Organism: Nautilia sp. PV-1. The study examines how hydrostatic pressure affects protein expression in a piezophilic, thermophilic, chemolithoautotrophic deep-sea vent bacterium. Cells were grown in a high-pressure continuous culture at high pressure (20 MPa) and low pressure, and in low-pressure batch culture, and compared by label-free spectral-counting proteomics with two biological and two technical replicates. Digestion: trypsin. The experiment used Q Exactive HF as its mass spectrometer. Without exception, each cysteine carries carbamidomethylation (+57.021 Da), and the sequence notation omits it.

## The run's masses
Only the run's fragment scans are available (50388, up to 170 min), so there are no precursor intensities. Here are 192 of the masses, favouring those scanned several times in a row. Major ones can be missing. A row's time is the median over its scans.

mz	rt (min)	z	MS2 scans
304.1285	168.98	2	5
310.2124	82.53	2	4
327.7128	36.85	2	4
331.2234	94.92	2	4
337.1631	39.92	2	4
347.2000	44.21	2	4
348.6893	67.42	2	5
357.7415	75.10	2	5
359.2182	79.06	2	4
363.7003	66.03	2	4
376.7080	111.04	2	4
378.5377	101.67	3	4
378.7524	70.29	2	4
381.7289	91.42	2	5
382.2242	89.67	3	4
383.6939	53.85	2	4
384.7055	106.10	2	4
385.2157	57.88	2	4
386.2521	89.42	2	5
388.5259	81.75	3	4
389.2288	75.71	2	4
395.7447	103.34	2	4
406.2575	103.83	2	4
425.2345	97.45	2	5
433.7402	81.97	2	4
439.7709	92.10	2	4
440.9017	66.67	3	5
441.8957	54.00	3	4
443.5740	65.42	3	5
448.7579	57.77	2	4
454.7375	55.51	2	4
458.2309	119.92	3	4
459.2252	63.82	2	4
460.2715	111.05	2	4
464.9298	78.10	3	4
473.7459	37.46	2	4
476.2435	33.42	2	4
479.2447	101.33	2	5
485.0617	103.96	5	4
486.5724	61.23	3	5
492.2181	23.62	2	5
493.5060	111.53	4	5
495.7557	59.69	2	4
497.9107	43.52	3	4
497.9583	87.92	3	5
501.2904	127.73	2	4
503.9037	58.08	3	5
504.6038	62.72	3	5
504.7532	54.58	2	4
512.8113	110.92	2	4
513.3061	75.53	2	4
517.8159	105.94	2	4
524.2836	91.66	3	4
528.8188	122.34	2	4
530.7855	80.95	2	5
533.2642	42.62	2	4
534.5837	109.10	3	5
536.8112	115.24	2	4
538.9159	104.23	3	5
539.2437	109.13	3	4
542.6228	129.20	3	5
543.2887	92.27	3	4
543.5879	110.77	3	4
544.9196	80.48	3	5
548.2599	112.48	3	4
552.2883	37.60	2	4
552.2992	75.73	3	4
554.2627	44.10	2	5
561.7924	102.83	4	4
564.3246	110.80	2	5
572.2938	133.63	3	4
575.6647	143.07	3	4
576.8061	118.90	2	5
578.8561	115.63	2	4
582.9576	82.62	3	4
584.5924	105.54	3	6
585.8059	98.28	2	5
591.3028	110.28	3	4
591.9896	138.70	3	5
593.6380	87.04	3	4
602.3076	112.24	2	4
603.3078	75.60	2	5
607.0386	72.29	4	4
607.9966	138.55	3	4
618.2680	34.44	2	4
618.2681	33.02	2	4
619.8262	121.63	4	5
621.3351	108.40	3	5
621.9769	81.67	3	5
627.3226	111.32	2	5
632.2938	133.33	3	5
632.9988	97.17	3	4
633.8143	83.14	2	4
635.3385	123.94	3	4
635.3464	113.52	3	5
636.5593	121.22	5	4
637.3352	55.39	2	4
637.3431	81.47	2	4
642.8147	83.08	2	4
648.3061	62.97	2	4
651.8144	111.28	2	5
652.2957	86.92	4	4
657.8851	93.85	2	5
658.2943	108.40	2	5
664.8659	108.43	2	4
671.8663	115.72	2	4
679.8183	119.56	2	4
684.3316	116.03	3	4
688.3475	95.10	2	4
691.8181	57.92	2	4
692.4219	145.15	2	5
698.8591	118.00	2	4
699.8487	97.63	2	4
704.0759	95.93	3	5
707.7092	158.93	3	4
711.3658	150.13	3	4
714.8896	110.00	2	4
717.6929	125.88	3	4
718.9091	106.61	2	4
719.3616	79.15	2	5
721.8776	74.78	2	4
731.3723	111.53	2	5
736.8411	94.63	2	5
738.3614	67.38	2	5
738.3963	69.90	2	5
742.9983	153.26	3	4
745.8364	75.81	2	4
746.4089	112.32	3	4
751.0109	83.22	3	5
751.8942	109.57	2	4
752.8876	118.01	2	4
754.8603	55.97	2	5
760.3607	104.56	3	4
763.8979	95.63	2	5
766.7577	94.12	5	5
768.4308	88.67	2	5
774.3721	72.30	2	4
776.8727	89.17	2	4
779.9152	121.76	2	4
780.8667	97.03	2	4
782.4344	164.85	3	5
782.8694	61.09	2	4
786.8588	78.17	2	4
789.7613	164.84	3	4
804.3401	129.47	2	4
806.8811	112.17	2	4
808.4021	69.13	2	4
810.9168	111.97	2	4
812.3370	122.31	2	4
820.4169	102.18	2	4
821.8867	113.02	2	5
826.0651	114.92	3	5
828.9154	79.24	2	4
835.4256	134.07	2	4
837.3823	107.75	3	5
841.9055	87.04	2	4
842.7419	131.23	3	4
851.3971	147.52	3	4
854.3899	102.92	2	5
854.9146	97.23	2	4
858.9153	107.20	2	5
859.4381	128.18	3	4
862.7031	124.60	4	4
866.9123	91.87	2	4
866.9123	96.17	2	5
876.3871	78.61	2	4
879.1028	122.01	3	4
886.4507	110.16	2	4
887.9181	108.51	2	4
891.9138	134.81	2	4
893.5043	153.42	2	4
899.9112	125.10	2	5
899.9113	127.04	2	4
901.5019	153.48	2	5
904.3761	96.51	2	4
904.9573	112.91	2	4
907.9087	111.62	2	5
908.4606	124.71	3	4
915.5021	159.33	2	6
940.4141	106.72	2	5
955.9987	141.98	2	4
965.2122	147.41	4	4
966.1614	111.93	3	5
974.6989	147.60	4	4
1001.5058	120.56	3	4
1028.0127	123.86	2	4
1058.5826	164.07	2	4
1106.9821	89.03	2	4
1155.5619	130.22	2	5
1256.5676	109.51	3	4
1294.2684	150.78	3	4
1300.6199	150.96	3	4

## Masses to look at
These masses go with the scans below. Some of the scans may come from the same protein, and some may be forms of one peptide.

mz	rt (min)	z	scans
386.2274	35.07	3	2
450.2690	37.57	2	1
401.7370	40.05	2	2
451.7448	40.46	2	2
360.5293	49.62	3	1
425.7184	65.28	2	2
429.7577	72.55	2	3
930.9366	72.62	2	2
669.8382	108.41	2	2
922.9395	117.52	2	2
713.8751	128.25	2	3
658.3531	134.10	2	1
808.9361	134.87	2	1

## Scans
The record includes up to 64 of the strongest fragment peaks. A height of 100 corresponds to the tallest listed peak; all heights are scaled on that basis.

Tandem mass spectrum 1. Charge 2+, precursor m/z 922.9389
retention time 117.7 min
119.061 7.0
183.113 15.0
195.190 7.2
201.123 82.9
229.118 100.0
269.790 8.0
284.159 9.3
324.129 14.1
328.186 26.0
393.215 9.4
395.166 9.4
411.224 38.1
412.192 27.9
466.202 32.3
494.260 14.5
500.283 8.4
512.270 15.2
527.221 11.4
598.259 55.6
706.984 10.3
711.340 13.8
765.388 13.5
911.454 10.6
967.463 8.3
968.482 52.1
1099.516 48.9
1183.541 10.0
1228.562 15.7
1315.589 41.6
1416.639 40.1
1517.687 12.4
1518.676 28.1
Best match: EVVTTSEMGSLIADHAAN (confidence 99%)
From: 3-isopropylmalate dehydrogenase (leuB, B9L5K3, Nautilia profundicola)
Fragment assignments: 229.118 = b2 | 201.123 = a2 | 598.259 = y6 | 968.482 = y10 | 1099.516 = y11 | 1315.589 = y13 | 1416.639 = y14 | 411.224 = b4-18 | 412.192 = y4 | 328.186 = b3 | 1228.562 = y12 | 512.270 = b5-18 | 324.129 = int(ADH) | 711.340 = y7 | 1517.687 = y15 | 527.221 = y5 | 911.454 = y9 | 395.166 = y4-17

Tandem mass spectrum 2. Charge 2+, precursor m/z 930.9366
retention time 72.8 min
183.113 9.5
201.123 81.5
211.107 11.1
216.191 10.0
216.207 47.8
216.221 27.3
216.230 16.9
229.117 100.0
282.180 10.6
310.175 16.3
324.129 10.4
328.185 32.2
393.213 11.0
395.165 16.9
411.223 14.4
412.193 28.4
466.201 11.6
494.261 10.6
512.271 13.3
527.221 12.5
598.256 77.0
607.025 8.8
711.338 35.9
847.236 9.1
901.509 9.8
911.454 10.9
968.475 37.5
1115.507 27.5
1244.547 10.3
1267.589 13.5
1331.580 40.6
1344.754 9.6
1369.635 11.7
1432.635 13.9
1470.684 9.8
Compared with scan 1, this peptide measures about 16.00 Da heavier. Recurring here: that scan's b2, b3, y4, y5, y6, y7, y9 and y10. Moved by the same mass: that scan's y11 to 1115.507, y12 to 1244.547, y13 to 1331.580, y14 to 1432.635.
Best match: EVVTTSEM[Oxidation]GSLIADHAAN (confidence 99%)
From: 3-isopropylmalate dehydrogenase (leuB, B9L5K3, Nautilia profundicola)
Fragment assignments: 229.117 = b2 | 201.123 = a2 | 598.256 = y6 | 1331.580 = y13 | 968.475 = y10 | 711.338 = y7 | 328.185 = b3 | 412.193 = y4 | 1115.507 = y11 | 395.165 = y4-17 | 310.175 = b3-18 | 411.223 = b4-18 | 1432.635 = y14 | 1267.589 = y13-64 | 512.271 = b5-18 | 527.221 = y5 | 211.107 = b2-18 | 911.454 = y9 | 324.129 = int(ADH) | 1244.547 = y12

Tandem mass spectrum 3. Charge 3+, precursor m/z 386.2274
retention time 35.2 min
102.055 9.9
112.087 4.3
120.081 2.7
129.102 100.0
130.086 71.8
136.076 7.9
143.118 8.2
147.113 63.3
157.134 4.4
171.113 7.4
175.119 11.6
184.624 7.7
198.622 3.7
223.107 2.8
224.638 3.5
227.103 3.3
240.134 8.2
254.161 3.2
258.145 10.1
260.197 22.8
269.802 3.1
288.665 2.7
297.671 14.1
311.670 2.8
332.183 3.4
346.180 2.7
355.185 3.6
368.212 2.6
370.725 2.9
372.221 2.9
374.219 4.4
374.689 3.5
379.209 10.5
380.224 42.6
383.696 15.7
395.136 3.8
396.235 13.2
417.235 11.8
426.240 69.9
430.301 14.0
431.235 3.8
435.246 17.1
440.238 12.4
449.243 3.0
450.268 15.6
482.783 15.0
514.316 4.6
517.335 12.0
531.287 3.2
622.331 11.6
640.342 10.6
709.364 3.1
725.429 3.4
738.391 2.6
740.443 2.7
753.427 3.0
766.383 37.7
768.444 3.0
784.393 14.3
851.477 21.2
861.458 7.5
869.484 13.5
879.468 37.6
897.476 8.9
Best match: EKRPESGLLK (confidence 99%)
From: 3-isopropylmalate dehydrogenase (leuB, B9L5K3, Nautilia profundicola)
Fragment assignments: 129.102 = y1-18 | 130.086 = y1-17 | 147.113 = y1 | 380.224 = prec-18^3+ | 766.383 = b7-18 | 879.468 = b8-18 | 260.197 = y2 | 383.696 = b7-18^2+ | 450.268 = y8^2+ | 784.393 = b7 | 430.301 = y4 | 869.484 = a8 | 396.235 = b3-18 | 440.238 = b8-18^2+ | 517.335 = y5 | 622.331 = b5-18 | 640.342 = b5 | 258.145 = b2 | 102.055 = a1 | 897.476 = b8 | 143.118 = int(GL-28) | 240.134 = b2-18 | 171.113 = int(GL) | 514.316 = y9^2+ | 112.087 = imm R-17 | 198.622 = b3-18^2+ | 355.185 = b6-18^2+ | 227.103 = int(PE) | 254.161 = int(RP) | 709.364 = b6-18 | 449.243 = b8^2+ | 372.221 = y7^2+ | 311.670 = b5-18^2+

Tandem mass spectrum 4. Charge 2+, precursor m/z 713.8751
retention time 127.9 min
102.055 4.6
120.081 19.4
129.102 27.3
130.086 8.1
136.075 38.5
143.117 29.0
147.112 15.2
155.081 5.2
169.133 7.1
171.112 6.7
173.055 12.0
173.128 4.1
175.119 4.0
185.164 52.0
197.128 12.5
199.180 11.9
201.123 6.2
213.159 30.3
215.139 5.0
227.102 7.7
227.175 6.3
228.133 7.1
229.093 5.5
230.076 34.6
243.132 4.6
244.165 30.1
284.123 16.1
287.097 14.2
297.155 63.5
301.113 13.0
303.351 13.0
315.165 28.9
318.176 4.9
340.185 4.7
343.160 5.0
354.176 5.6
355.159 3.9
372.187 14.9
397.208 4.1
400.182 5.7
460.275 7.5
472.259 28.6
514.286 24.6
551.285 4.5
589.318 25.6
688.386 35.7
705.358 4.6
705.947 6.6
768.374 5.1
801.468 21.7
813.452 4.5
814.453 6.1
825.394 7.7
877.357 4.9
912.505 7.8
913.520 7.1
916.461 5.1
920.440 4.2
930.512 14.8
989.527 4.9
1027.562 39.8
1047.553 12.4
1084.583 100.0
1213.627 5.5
Best match: GDGIGPEIVEEAIK (confidence 99%)
From: 3-isopropylmalate dehydrogenase (leuB, B9L5K3, Nautilia profundicola)
Fragment assignments: 1084.583 = y10 | 1027.562 = y9 | 688.386 = y6 | 230.076 = b3 | 315.165 = a4 | 129.102 = y1-18 | 589.318 = y5 | 514.286 = y9^2+ | 801.468 = y7 | 284.123 = int(GPE) | 147.112 = y1 | 372.187 = a5 | 930.512 = y8 | 173.055 = b2 | 130.086 = y1-17 | 912.505 = y8-18 | 460.275 = y4 | 228.133 = int(GIG) | 400.182 = b5 | 343.160 = b4 | 340.185 = int(PEI) | 705.358 = prec-17^2+ | 102.055 = imm E | 397.208 = int(IGPE)

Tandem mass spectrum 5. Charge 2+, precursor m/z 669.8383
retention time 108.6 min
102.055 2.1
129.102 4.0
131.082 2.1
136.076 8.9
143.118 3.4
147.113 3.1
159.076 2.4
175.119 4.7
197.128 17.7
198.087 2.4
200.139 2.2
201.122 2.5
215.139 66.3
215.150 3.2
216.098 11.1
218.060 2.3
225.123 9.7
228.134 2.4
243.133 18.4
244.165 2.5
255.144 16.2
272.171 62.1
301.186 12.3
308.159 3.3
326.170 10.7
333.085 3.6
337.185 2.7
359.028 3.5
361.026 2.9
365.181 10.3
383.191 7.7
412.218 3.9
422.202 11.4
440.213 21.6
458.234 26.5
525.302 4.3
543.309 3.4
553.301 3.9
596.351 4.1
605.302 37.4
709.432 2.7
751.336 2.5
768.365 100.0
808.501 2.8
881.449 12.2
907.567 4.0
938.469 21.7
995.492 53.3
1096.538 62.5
Best match: ELTGGIYFGEPR (confidence 99%)
From: 3-isopropylmalate dehydrogenase (leuB, B9L5K3, Nautilia profundicola)
Fragment assignments: 768.365 = y6 | 215.139 = a2 | 1096.538 = y10 | 272.171 = y2 | 995.492 = y9 | 605.302 = y5 | 458.234 = y4 | 440.213 = b5-18 | 243.133 = b2 | 255.144 = y2-17 | 216.098 = int(TGG) | 326.170 = b3-18 | 225.123 = b2-18 | 136.076 = imm Y | 383.191 = b4-18 | 175.119 = y1 | 553.301 = b6-18 | 751.336 = y6-17 | 198.087 = int(TGG-18) | 159.076 = int(TG) | 228.134 = int(GGI) | 102.055 = a1 | 131.082 = int(TG-28)

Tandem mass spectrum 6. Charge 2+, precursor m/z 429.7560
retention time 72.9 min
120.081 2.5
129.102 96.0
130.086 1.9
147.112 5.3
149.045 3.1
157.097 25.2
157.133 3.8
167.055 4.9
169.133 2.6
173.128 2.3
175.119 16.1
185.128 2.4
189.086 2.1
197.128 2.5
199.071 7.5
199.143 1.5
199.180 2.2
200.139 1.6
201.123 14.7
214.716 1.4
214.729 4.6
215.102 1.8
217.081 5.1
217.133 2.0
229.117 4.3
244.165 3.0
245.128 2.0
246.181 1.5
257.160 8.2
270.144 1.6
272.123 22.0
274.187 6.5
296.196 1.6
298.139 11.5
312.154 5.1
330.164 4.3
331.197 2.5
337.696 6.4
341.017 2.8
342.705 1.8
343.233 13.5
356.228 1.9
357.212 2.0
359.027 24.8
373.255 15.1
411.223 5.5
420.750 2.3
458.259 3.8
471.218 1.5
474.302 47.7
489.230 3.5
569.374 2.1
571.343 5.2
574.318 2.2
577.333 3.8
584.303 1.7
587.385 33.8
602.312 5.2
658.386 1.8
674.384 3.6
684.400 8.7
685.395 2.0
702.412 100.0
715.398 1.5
Best match: GVDLTVVR (confidence 99%)
From: 3-isopropylmalate dehydrogenase (leuB, B9L5K3, Nautilia profundicola)
Fragment assignments: 702.412 = y6 | 129.102 = a2 | 474.302 = y4 | 587.385 = y5 | 157.097 = b2 | 272.123 = b3 | 175.119 = y1 | 373.255 = y3 | 201.123 = int(TV) | 257.160 = y2-17 | 274.187 = y2 | 312.154 = int(DLT-18) | 330.164 = int(DLT) | 229.117 = int(DL) | 173.128 = int(TV-28) | 420.750 = prec-18^2+ | 569.374 = y5-18 | 356.228 = y3-17 | 215.102 = int(VD) | 342.705 = y6-18^2+ | 199.143 = int(VV)

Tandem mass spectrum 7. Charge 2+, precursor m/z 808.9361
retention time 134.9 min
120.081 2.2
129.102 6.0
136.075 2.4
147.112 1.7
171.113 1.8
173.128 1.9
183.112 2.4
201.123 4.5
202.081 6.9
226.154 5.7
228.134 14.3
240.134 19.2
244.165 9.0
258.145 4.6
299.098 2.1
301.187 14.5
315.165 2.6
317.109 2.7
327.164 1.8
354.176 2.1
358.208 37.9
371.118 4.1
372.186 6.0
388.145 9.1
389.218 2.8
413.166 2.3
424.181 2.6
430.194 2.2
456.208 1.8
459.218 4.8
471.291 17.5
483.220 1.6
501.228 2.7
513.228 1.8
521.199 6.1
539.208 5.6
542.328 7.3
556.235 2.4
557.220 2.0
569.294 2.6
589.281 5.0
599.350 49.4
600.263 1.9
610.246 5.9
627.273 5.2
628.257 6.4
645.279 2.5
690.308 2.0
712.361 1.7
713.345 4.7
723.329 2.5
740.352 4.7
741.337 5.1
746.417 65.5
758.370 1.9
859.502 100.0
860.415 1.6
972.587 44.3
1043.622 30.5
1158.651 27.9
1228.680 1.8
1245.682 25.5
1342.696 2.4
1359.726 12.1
Best match: unidentified

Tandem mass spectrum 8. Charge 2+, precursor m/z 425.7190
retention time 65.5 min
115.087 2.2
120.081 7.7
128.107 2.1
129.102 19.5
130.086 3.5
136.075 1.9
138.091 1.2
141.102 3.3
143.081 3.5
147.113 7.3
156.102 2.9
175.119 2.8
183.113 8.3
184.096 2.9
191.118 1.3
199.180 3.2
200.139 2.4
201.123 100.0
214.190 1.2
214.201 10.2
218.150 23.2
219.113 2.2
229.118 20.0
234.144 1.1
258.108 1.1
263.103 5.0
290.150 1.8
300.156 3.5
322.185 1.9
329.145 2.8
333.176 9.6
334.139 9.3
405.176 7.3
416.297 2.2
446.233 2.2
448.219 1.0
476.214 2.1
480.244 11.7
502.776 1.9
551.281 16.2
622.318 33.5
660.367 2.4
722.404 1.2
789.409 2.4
Best match: DIAAFDAK (confidence 99%)
From: 3-isopropylmalate dehydrogenase (leuB, B9L5K3, Nautilia profundicola)
Fragment assignments: 201.123 = a2 | 622.318 = y6 | 218.150 = y2 | 229.118 = b2 | 129.102 = y1-18 | 551.281 = y5 | 480.244 = y4 | 333.176 = y3 | 334.139 = int(AFD) | 120.081 = imm F | 147.113 = y1 | 405.176 = int(AAFD) | 263.103 = int(FD) | 300.156 = b3 | 143.081 = int(AA) | 130.086 = y1-17 | 200.139 = y2-18 | 219.113 = int(AF) | 115.087 = int(AA-28) | 290.150 = int(AAF) | 191.118 = int(AF-28)

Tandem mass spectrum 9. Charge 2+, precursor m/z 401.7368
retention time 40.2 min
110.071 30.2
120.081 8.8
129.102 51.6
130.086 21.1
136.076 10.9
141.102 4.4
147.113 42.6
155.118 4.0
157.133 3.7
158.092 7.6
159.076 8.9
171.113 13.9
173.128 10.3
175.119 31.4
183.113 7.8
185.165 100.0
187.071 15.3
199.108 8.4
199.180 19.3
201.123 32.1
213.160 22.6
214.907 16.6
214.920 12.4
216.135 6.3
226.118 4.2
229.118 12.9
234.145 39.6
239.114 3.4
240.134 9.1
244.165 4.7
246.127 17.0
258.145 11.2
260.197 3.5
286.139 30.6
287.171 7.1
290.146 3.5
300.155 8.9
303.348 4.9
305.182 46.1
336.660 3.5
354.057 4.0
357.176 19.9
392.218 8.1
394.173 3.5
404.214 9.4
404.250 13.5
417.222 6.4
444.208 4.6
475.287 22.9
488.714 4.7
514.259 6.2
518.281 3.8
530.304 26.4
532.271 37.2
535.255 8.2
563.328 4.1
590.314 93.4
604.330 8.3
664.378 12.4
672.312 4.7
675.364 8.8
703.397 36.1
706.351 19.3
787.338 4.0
Best match: VLDAVASK (confidence 99%)
From: 3-isopropylmalate dehydrogenase (leuB, B9L5K3, Nautilia profundicola)
Fragment assignments: 185.165 = a2 | 590.314 = y6 | 129.102 = y1-18 | 305.182 = y3 | 147.113 = y1 | 234.145 = y2 | 703.397 = y7 | 201.123 = int(LD-28) | 286.139 = int(DAV) | 475.287 = y5 | 213.160 = b2 | 130.086 = y1-17 | 357.176 = int(DAVA) | 187.071 = int(DA) | 171.113 = int(AV) | 404.250 = y4 | 229.118 = int(LD) | 258.145 = int(VAS) | 240.134 = int(VAS-18) | 159.076 = int(AS) | 300.155 = int(LDA) | 287.171 = y3-18 | 216.135 = y2-18

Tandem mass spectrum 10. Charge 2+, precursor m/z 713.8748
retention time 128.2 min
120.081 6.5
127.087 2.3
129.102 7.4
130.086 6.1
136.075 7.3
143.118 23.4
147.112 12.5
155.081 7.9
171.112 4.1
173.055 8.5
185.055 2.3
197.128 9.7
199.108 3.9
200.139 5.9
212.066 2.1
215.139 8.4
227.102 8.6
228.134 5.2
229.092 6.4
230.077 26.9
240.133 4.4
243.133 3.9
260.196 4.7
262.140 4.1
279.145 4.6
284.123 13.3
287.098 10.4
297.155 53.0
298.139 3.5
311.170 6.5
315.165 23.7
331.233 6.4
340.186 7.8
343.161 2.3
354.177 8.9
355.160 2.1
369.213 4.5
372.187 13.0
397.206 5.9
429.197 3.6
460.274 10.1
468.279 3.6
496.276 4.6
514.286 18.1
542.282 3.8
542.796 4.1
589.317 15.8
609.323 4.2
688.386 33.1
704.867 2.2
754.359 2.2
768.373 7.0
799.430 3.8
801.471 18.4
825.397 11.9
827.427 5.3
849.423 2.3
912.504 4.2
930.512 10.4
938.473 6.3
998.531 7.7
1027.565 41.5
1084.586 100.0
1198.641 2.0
The same precursor as scan 4 and at about the same time. Shared peaks include scan 4's y4, y5, y6, y7, y8, y9, y9^2+ and y10.
Best match: GDGIGPEIVEEAIK (confidence 99%)
From: 3-isopropylmalate dehydrogenase (leuB, B9L5K3, Nautilia profundicola)
Fragment assignments: 1084.586 = y10 | 1027.565 = y9 | 688.386 = y6 | 230.077 = b3 | 315.165 = a4 | 143.118 = int(GI-28) | 801.471 = y7 | 514.286 = y9^2+ | 589.317 = y5 | 284.123 = int(GPE) | 147.112 = y1 | 930.512 = y8 | 460.274 = y4 | 227.102 = int(PE) | 173.055 = b2 | 215.139 = int(EI-28) | 155.081 = int(GP) | 340.186 = int(PEI) | 129.102 = y1-18 | 331.233 = y3 | 130.086 = y1-17 | 397.206 = int(IGPE) | 228.134 = int(GIG) | 260.196 = y2 | 912.504 = y8-18 | 171.112 = int(GI) | 542.796 = y10^2+ | 199.108 = int(PE-28) | 243.133 = int(EI) | 429.197 = int(VEEA) | 343.161 = b4 | 127.087 = int(GP-28) | 704.867 = prec-18^2+ | 212.066 = b3-18

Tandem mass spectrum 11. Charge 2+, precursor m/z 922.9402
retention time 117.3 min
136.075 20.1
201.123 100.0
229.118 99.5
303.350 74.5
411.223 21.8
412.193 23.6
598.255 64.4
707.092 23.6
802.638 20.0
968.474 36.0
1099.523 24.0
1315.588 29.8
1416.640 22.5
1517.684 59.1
The same precursor as scan 1 and at about the same time. Recurring here: that scan's b2, y4, y6, y10, y11, y13, y14 and y15.
Best match: EVVTTSEMGSLIADHAAN (confidence 90%)
From: 3-isopropylmalate dehydrogenase (leuB, B9L5K3, Nautilia profundicola)
Fragment assignments: 201.123 = a2 | 229.118 = b2 | 598.255 = y6 | 1517.684 = y15 | 968.474 = y10 | 1315.588 = y13 | 1099.523 = y11 | 412.193 = y4 | 1416.640 = y14 | 411.223 = b4-18

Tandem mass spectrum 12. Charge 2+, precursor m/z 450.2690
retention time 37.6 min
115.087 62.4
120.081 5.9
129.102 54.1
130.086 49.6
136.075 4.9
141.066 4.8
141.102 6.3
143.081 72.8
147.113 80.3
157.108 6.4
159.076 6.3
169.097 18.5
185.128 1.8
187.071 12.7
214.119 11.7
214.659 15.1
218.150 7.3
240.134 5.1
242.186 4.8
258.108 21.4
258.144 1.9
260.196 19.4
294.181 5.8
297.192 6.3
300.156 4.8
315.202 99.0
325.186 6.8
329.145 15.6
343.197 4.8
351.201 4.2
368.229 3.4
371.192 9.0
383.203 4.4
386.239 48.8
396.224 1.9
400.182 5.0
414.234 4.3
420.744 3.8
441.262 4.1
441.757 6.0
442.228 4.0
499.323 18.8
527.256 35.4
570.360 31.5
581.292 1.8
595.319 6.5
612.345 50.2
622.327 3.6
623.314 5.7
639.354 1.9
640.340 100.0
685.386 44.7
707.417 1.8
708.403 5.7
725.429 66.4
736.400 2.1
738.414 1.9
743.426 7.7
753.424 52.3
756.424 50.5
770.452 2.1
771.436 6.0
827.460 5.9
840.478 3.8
Against scan 3, this peptide measures about 257.14 Da lighter. The peaks in common include that scan's y1 and y2. Moved by the same mass: that scan's b5 to 383.203 (b3 here), b7 to 527.256 (b5 here), b8 to 640.340 (b6 here).
Best match: RPESGLLK (confidence 99%)
From: 3-isopropylmalate dehydrogenase (leuB, B9L5K3, Nautilia profundicola)
Fragment assignments: 640.340 = b6 | 147.113 = y1 | 725.429 = a7 | 129.102 = y1-18 | 753.424 = b7 | 612.345 = a6 | 130.086 = y1-17 | 527.256 = b5 | 260.196 = y2 | 499.323 = y5-18 | 743.426 = y7 | 441.757 = prec-17^2+ | 623.314 = b6-17 | 240.134 = int(SGL-18) | 242.186 = y2-18 | 383.203 = b3 | 441.262 = prec-18^2+ | 622.327 = b6-18 | 736.400 = b7-17 | 258.144 = int(SGL)

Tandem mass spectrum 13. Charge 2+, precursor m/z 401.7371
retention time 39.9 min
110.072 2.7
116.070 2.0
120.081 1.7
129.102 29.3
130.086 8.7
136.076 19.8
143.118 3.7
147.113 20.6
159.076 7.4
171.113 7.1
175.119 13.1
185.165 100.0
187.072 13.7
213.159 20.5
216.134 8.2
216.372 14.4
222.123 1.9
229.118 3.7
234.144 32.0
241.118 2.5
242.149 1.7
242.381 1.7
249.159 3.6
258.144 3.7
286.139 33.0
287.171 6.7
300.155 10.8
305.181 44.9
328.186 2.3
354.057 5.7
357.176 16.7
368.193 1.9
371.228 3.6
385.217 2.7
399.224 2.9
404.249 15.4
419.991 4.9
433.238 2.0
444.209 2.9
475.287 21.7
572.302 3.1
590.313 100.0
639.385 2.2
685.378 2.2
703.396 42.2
The same precursor as scan 9 and at about the same time. The peaks in common include that scan's b2, y1, y2, y3, y4, y5, y6 and y7.
Best match: VLDAVASK (confidence 99%)
From: 3-isopropylmalate dehydrogenase (leuB, B9L5K3, Nautilia profundicola)
Fragment assignments: 185.165 = a2 | 590.313 = y6 | 305.181 = y3 | 703.396 = y7 | 286.139 = int(DAV) | 234.144 = y2 | 129.102 = y1-18 | 475.287 = y5 | 147.113 = y1 | 213.159 = b2 | 357.176 = int(DAVA) | 404.249 = y4 | 187.072 = int(DA) | 300.155 = int(LDA) | 130.086 = y1-17 | 216.134 = y2-18 | 159.076 = int(AS) | 171.113 = int(AV) | 287.171 = y3-18 | 143.118 = int(AV-28) | 229.118 = int(LD) | 258.144 = int(VAS) | 371.228 = a4 | 572.302 = y6-18 | 399.224 = b4 | 328.186 = b3 | 242.149 = int(AVA)

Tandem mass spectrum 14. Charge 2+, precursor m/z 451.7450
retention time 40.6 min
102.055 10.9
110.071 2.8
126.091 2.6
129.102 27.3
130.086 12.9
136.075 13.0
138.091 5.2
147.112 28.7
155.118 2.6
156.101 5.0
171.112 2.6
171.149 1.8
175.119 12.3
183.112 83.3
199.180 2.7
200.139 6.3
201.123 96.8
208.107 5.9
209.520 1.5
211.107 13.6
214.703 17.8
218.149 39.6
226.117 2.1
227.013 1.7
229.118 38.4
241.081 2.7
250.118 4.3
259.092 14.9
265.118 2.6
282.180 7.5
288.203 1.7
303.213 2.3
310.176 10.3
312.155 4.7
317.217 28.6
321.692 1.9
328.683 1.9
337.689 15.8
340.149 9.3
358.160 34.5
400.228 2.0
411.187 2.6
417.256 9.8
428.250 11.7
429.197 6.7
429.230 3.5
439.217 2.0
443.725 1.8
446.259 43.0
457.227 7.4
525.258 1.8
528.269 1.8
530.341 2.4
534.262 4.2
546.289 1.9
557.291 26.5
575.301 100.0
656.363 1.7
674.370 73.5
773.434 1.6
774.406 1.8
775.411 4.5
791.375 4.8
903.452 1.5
Best match: EVVEEVAK (confidence 99%)
From: 3-isopropylmalate dehydrogenase (leuB, B9L5K3, Nautilia profundicola)
Fragment assignments: 575.301 = y5 | 201.123 = a2 | 674.370 = y6 | 446.259 = y4 | 218.149 = y2 | 229.118 = b2 | 358.160 = int(VEE) | 147.112 = y1 | 317.217 = y3 | 129.102 = y1-18 | 557.291 = y5-18 | 337.689 = y6^2+ | 259.092 = int(EE) | 211.107 = b2-18 | 130.086 = y1-17 | 428.250 = y4-18 | 102.055 = a1 | 310.176 = b3-18 | 340.149 = int(VEE-18) | 457.227 = b4 | 429.197 = int(EEVA) | 200.139 = y2-18 | 429.230 = y4-17 | 241.081 = int(EE-18) | 171.112 = int(VA) | 439.217 = b4-18 | 328.683 = y6-18^2+ | 656.363 = y6-18 | 773.434 = y7

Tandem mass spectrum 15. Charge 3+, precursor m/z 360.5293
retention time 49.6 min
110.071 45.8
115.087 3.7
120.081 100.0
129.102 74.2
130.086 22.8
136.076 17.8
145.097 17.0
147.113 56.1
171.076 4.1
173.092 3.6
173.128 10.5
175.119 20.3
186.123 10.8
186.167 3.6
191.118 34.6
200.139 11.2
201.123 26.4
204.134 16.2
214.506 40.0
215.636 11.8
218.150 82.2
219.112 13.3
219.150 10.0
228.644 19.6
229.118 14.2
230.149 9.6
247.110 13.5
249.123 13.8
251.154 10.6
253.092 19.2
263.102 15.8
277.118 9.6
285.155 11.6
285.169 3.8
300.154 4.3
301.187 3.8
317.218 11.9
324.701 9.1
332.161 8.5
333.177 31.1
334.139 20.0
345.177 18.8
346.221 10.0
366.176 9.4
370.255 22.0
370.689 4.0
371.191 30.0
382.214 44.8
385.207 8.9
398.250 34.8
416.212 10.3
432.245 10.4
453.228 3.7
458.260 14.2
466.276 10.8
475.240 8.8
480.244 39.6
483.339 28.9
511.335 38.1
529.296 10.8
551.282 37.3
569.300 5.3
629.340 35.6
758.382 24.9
Compared with scan 8, the neutral mass is about 229.14 Da heavier. Shared peaks include scan 8's y1, y2, y3, y4 and y5. Moved by the same mass: that scan's b2 to 458.260 (b4 here), b3 to 529.296 (b5 here).
Best match: TKDIAAFDAK (confidence 99%)
From: 3-isopropylmalate dehydrogenase (leuB, B9L5K3, Nautilia profundicola)
Fragment assignments: 120.081 = imm F | 218.150 = y2 | 129.102 = y1-18 | 147.113 = y1 | 480.244 = y4 | 551.282 = y5 | 333.177 = y3 | 371.191 = int(DIAA) | 201.123 = y2-17 | 130.086 = y1-17 | 334.139 = int(AFD) | 345.177 = b3 | 458.260 = b4 | 200.139 = y2-18 | 529.296 = b5 | 230.149 = b2 | 300.154 = int(DIA) | 173.092 = b3^2+

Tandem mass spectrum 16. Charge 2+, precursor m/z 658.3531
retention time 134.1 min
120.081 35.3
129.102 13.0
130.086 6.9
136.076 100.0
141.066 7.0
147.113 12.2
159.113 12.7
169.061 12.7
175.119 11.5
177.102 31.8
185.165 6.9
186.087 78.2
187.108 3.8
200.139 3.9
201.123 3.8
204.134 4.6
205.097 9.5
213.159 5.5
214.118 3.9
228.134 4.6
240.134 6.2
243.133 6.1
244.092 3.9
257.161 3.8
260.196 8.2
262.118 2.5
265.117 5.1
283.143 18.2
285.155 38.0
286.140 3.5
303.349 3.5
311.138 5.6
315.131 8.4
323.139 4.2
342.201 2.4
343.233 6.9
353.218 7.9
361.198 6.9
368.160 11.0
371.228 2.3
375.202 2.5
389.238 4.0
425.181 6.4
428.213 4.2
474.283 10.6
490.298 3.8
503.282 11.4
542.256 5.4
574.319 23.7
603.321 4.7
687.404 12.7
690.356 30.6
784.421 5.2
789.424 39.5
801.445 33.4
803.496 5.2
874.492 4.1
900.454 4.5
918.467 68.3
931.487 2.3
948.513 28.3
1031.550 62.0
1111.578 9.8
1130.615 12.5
Best match: ANVLEVSELWR (confidence 99%)
From: 3-isopropylmalate dehydrogenase (leuB, B9L5K3, Nautilia profundicola)
Fragment assignments: 186.087 = b2 | 918.467 = y7 | 1031.550 = y8 | 789.424 = y6 | 285.155 = b3 | 690.356 = y5 | 159.113 = int(VS-28) | 169.061 = b2-17 | 1130.615 = y9 | 175.119 = y1 | 474.283 = y3 | 185.165 = int(VL-28) | 361.198 = y2 | 243.133 = int(LE) | 213.159 = int(VL) | 603.321 = y4 | 900.454 = y7-18 | 214.118 = int(NV) | 187.108 = int(VS) | 257.161 = a3 | 342.201 = int(VLE)
Likely co-fragmented peptide: GFYFNLANEIK/2 at m/z 658.34, with 147.113 = y1 | 205.097 = b2 | 260.196 = y2 | 368.160 = b3 | 389.238 = y3 | 503.282 = y4 | 574.319 = y5 | 687.404 = y6 | 801.445 = y7 | 948.513 = y8 | 1111.578 = y9

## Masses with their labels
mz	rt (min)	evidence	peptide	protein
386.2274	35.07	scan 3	EKRPESGLLK	leuB
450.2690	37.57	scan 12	RPESGLLK	leuB
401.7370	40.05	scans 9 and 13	VLDAVASK	leuB
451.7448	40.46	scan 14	EVVEEVAK	leuB
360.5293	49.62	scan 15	TKDIAAFDAK	leuB
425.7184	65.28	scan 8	DIAAFDAK	leuB
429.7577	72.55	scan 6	GVDLTVVR	leuB
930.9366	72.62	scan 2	EVVTTSEM[Oxidation]GSLIADHAAN	leuB
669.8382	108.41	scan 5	ELTGGIYFGEPR	leuB
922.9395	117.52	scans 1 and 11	EVVTTSEMGSLIADHAAN	leuB
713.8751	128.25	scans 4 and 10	GDGIGPEIVEEAIK	leuB
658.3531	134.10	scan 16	ANVLEVSELWR	leuB
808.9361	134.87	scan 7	unknown	-

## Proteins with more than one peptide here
- Scans 1, 2, 3, 4, 5, 6, 8, 9, 10, 11, 12, 13, 14, 15 and 16: 11 peptides of 3-isopropylmalate dehydrogenase (leuB, B9L5K3, Nautilia profundicola). These scans cover residues 11-32, 86-95, 128-147, 189-207 and 327-354 of its 354 residues.